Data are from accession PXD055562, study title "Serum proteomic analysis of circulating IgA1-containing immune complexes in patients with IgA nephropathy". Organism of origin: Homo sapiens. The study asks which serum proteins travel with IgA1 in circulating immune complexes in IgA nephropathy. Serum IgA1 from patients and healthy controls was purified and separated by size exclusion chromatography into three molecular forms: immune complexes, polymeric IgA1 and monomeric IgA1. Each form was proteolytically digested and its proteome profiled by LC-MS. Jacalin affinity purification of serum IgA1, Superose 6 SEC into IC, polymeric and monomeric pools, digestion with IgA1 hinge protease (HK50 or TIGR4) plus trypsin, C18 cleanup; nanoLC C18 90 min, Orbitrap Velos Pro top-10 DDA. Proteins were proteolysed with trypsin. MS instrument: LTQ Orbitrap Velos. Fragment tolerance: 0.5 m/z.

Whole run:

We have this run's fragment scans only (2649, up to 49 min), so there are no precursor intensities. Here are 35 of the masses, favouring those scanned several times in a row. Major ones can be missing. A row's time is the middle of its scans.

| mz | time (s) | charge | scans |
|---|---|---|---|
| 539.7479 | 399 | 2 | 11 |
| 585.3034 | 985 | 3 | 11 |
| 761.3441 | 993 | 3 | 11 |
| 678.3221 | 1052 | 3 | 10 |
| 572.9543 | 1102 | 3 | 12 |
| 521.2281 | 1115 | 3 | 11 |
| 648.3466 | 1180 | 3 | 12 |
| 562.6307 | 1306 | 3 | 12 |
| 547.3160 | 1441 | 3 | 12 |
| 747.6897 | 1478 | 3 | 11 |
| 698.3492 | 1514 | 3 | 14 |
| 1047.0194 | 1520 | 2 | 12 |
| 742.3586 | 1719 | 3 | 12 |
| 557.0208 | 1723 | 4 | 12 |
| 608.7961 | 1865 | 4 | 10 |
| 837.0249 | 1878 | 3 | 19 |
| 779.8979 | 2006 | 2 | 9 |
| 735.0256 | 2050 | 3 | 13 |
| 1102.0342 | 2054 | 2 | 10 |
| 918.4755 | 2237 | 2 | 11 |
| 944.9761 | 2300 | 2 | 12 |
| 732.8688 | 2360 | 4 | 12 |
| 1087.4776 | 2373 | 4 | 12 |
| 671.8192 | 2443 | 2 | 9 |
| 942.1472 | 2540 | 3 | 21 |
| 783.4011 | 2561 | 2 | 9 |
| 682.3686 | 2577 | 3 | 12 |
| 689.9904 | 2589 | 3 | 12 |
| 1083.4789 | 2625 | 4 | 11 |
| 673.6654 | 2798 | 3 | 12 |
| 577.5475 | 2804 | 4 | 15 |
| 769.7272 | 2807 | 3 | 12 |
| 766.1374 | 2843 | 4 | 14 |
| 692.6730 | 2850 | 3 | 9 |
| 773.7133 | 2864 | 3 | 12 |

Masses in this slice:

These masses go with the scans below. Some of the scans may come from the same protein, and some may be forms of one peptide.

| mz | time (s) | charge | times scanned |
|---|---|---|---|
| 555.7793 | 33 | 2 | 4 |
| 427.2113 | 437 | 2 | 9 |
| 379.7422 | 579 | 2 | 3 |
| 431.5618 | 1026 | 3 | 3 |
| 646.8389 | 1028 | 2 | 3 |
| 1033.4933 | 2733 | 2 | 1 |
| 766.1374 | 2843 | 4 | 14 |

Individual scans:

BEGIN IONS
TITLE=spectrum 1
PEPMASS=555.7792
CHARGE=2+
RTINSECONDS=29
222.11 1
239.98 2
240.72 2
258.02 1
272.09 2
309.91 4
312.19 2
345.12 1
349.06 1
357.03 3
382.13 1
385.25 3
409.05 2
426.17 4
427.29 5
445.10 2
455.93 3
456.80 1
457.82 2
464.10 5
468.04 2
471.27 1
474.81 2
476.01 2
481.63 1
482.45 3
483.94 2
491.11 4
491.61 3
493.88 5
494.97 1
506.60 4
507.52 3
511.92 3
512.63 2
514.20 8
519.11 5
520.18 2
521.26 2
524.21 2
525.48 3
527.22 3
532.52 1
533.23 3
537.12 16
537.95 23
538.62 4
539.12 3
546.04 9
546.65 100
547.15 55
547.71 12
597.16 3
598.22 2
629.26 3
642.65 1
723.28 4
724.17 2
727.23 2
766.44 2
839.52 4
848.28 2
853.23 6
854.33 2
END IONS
Best candidate: EKSHDELPR
Confidence: 99%
Protein: Apolipoprotein B-100 (APOB, P04114)
Marked peaks: 546.65 (prec-H2O 2+), 514.20 (y4), 464.10 (b4-H2O), 839.52 (b7), 385.25 (y3), 597.16 (b5), 629.26 (y5), 766.44 (y6)

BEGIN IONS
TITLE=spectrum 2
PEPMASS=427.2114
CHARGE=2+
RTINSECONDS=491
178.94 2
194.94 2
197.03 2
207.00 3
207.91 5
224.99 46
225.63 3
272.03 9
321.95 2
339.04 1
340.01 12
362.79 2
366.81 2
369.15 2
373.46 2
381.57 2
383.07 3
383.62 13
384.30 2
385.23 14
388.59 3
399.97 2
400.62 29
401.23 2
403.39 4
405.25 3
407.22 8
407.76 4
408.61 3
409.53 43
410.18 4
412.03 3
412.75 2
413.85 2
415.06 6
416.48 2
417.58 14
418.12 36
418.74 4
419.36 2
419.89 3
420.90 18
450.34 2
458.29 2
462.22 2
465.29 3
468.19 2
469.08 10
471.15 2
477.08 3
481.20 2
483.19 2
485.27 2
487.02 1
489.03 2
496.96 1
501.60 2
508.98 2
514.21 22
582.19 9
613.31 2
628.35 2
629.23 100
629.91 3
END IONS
Compared with scan 1, this peptide measures about 257.14 Da lighter. The peaks in common include that scan's y3, y4 and y5. Moved by the same mass: that scan's b5 to 340.01 (b3 here), b7 to 582.19 (b5 here).
Best candidate: SHDELPR
Confidence: 99%
Protein: Apolipoprotein B-100 (APOB, P04114)
Marked peaks: 629.23 (y5), 224.99 (b2), 418.12 (prec-H2O 2+), 514.21 (y4), 385.23 (y3), 383.62 (y6 2+), 340.01 (b3), 469.08 (b4), 582.19 (b5), 272.03 (y2), 207.00 (b2-H2O)

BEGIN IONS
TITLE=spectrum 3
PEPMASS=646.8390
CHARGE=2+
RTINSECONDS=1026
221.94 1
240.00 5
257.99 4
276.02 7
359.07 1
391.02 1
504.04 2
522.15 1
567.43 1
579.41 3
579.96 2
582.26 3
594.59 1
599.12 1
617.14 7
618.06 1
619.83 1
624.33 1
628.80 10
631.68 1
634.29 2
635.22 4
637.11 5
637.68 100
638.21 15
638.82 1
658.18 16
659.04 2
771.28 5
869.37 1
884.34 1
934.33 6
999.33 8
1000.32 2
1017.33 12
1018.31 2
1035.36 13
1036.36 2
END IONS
Best candidate: EKTYLPAVDEK
Confidence: 99%
Protein: Apolipoprotein C-II (APOC2, P02655)
Marked peaks: 637.68 (prec-H2O 2+), 658.18 (y6), 1035.36 (y9), 1017.33 (b9), 999.33 (b9-H2O), 276.02 (y2), 617.14 (b5-H2O), 934.33 (y8), 240.00 (b2-H2O), 771.28 (y7), 635.22 (b5), 582.26 (y10 2+), 659.04 (y6 iso1), 1036.36 (y9 iso1), 359.07 (b3), 391.02 (y3), 618.06 (b5-H2O iso1), 522.15 (b4)

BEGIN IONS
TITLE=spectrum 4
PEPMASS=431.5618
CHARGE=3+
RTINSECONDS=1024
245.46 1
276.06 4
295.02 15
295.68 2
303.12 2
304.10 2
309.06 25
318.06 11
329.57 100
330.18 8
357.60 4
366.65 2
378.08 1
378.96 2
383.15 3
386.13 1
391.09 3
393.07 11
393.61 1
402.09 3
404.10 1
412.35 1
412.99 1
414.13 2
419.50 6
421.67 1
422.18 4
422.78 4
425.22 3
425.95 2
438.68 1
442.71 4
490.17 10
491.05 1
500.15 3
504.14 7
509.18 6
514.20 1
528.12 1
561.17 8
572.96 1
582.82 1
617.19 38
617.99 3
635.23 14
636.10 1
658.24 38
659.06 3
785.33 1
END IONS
The same neutral mass as scan 3, in a different charge state and at about the same time. Recurring here: scan 3's b5, y2, y3 and y6.
Best candidate: EKTYLPAVDEK
Confidence: 99%
Protein: Apolipoprotein C-II (APOC2, P02655)
Marked peaks: 329.57 (y6 2+), 617.19 (b5-H2O), 658.24 (y6), 309.06 (b5-H2O 2+), 635.23 (b5), 393.07 (b7-H2O 2+), 318.06 (b5 2+), 490.17 (y4), 561.17 (y5), 504.14 (b4-H2O), 442.71 (b8-H2O 2+), 357.60 (b6-H2O 2+), 276.06 (y2), 659.06 (y6 iso1), 391.09 (y3), 402.09 (b7 2+), 500.15 (b9-H2O 2+), 366.65 (b6 2+), 491.05 (y4 iso1), 636.10 (b5 iso1)

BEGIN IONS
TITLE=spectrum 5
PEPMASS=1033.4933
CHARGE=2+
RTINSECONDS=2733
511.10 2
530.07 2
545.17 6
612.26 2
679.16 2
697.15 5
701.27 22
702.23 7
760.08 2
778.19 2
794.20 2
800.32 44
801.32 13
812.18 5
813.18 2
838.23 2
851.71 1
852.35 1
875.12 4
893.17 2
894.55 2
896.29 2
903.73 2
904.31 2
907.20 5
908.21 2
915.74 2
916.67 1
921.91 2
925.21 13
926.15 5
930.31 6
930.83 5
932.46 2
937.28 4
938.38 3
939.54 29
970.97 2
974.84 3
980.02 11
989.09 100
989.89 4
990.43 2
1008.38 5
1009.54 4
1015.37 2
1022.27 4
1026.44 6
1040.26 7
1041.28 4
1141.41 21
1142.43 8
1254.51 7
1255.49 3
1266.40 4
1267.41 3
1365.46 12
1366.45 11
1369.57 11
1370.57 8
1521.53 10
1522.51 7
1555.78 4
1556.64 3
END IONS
Best candidate: FSEFWDLDPEVRPTSAVA
Confidence: 99%
Protein: Apolipoprotein C-III (APOC3, P02656)
Marked peaks: 989.09 (b17 2+), 800.32 (y8), 939.54 (b16 2+), 701.27 (y7), 1141.41 (y11), 925.21 (b7), 801.32 (y8 iso1), 1365.46 (b11), 1366.45 (b11 iso1), 1369.57 (y13), 980.02 (b17-H2O 2+), 1521.53 (b12), 1142.43 (y11 iso1), 1370.57 (y13 iso1), 1040.26 (b8), 702.23 (y7 iso1), 1254.51 (y12), 1522.51 (b12 iso1), 545.17 (y6), 1026.44 (y10), 812.18 (b6), 697.15 (b5), 1008.38 (y10-H2O), 907.20 (b7-H2O), 926.15 (b7 iso1), 1041.28 (b8 iso1), 1266.40 (b10), 1022.27 (b8-H2O), 1555.78 (y14), 1009.54 (y10-H2O iso1), 1556.64 (y14 iso1), 1255.49 (y12 iso1), 1267.41 (b10 iso1), 794.20 (b6-H2O), 813.18 (b6 iso1), 908.21 (b7-H2O iso1), 679.16 (b5-H2O), 511.10 (b4)

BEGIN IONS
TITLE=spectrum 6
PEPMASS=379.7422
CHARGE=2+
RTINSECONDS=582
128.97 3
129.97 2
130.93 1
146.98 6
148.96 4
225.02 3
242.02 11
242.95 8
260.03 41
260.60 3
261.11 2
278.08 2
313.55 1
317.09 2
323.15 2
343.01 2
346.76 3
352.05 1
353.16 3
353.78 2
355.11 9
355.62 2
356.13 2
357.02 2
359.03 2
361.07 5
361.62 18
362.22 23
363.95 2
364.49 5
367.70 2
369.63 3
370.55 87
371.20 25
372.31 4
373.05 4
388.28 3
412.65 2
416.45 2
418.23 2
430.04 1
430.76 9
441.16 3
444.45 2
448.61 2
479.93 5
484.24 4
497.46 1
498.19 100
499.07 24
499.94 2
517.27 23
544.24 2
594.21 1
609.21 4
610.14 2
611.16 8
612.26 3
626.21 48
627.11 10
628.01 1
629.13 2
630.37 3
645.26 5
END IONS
Best candidate: LQSGIIK
Confidence: 99%
Protein: Apolipoprotein B-100 (APOB, P04114)
Marked peaks: 370.55 (prec-H2O 2+), 260.03 (y2), 517.27 (y5), 242.02 (b2), 355.11 (y3-H2O), 146.98 (y1), 645.26 (y6), 373.05 (y3), 225.02 (b2-NH3), 128.97 (y1-H2O)

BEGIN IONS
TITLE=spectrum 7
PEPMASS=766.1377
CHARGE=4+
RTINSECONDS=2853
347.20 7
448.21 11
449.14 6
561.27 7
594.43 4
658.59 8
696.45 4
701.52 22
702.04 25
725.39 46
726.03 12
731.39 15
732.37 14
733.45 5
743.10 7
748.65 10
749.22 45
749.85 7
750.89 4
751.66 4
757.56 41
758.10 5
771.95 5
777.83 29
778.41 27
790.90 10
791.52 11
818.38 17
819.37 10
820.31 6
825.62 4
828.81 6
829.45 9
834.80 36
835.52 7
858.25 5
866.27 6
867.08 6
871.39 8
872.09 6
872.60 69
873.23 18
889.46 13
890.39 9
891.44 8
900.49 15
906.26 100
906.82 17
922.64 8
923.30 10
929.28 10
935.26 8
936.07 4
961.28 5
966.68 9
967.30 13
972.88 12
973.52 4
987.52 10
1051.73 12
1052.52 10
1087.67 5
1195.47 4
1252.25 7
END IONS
Best candidate: VRESDEETQIKVNWEEEAASGLLTSLK
Confidence: 99%
Protein: Apolipoprotein B-100 (APOB, P04114)
Marked peaks: 725.39 (b18 3+), 834.80 (b22 3+), 777.83 (b20 3+), 701.52 (b17 3+), 818.38 (y8), 731.39 (y7), 889.46 (y9), 1051.73 (b17 2+), 448.21 (y4), 819.37 (y8 iso1), 890.39 (y9 iso1), 658.59 (b11 2+ or b16 3+), 922.64 (b15 2+), 871.39 (y9-H2O), 347.20 (y3), 561.27 (y5), 594.43 (b10 2+)

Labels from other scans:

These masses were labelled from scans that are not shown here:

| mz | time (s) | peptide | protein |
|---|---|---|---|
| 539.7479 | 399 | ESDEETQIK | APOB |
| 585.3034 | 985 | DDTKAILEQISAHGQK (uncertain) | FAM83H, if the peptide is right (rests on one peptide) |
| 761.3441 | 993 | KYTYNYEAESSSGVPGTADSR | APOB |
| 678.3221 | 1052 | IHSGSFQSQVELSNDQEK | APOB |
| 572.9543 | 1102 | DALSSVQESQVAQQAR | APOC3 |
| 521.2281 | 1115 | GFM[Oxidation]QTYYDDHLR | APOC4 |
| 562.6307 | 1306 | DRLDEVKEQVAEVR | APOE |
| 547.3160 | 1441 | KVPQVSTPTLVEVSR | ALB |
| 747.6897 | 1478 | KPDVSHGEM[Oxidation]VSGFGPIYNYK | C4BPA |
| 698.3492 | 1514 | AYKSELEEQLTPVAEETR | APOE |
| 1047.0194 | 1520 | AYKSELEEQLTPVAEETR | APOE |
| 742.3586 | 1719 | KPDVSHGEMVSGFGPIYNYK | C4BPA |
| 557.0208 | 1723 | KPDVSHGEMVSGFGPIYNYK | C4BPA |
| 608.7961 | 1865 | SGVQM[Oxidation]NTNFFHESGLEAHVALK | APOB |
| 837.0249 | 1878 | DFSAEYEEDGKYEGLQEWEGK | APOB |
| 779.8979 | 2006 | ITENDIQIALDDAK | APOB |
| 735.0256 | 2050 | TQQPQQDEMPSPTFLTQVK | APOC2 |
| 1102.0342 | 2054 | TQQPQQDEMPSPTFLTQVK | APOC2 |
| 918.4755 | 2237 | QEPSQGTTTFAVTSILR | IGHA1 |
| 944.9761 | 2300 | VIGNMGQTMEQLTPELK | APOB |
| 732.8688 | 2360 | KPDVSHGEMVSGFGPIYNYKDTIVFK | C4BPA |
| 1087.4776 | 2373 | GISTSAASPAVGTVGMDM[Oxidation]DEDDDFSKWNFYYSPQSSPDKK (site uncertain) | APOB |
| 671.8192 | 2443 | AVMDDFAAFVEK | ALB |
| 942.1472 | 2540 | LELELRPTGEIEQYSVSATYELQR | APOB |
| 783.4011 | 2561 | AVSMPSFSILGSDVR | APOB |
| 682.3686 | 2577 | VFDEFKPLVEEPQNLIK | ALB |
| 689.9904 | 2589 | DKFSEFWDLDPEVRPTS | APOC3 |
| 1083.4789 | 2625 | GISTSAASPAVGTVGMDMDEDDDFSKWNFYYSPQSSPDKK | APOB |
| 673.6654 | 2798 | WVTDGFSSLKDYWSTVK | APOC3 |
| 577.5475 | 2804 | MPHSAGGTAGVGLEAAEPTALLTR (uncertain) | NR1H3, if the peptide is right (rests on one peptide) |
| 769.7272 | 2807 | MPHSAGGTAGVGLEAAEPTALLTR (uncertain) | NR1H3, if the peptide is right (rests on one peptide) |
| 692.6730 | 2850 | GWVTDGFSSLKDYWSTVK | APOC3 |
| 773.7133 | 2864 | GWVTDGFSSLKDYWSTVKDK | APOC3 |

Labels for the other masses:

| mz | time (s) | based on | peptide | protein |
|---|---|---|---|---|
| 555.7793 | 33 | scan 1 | EKSHDELPR | APOB |
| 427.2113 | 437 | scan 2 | SHDELPR | APOB |
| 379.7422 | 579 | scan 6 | LQSGIIK | APOB |
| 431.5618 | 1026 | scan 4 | EKTYLPAVDEK | APOC2 |
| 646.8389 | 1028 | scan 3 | EKTYLPAVDEK | APOC2 |
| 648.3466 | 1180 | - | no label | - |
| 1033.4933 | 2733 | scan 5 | FSEFWDLDPEVRPTSAVA | APOC3 |
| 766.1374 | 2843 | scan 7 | VRESDEETQIKVNWEEEAASGLLTSLK | APOB |

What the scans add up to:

- Scans 1, 2, 6 and 7: 4 peptides of Apolipoprotein B-100 (APOB, P04114). These scans cover residues 1550-1556, 3236-3244 and 4045-4071 of its 4563 residues.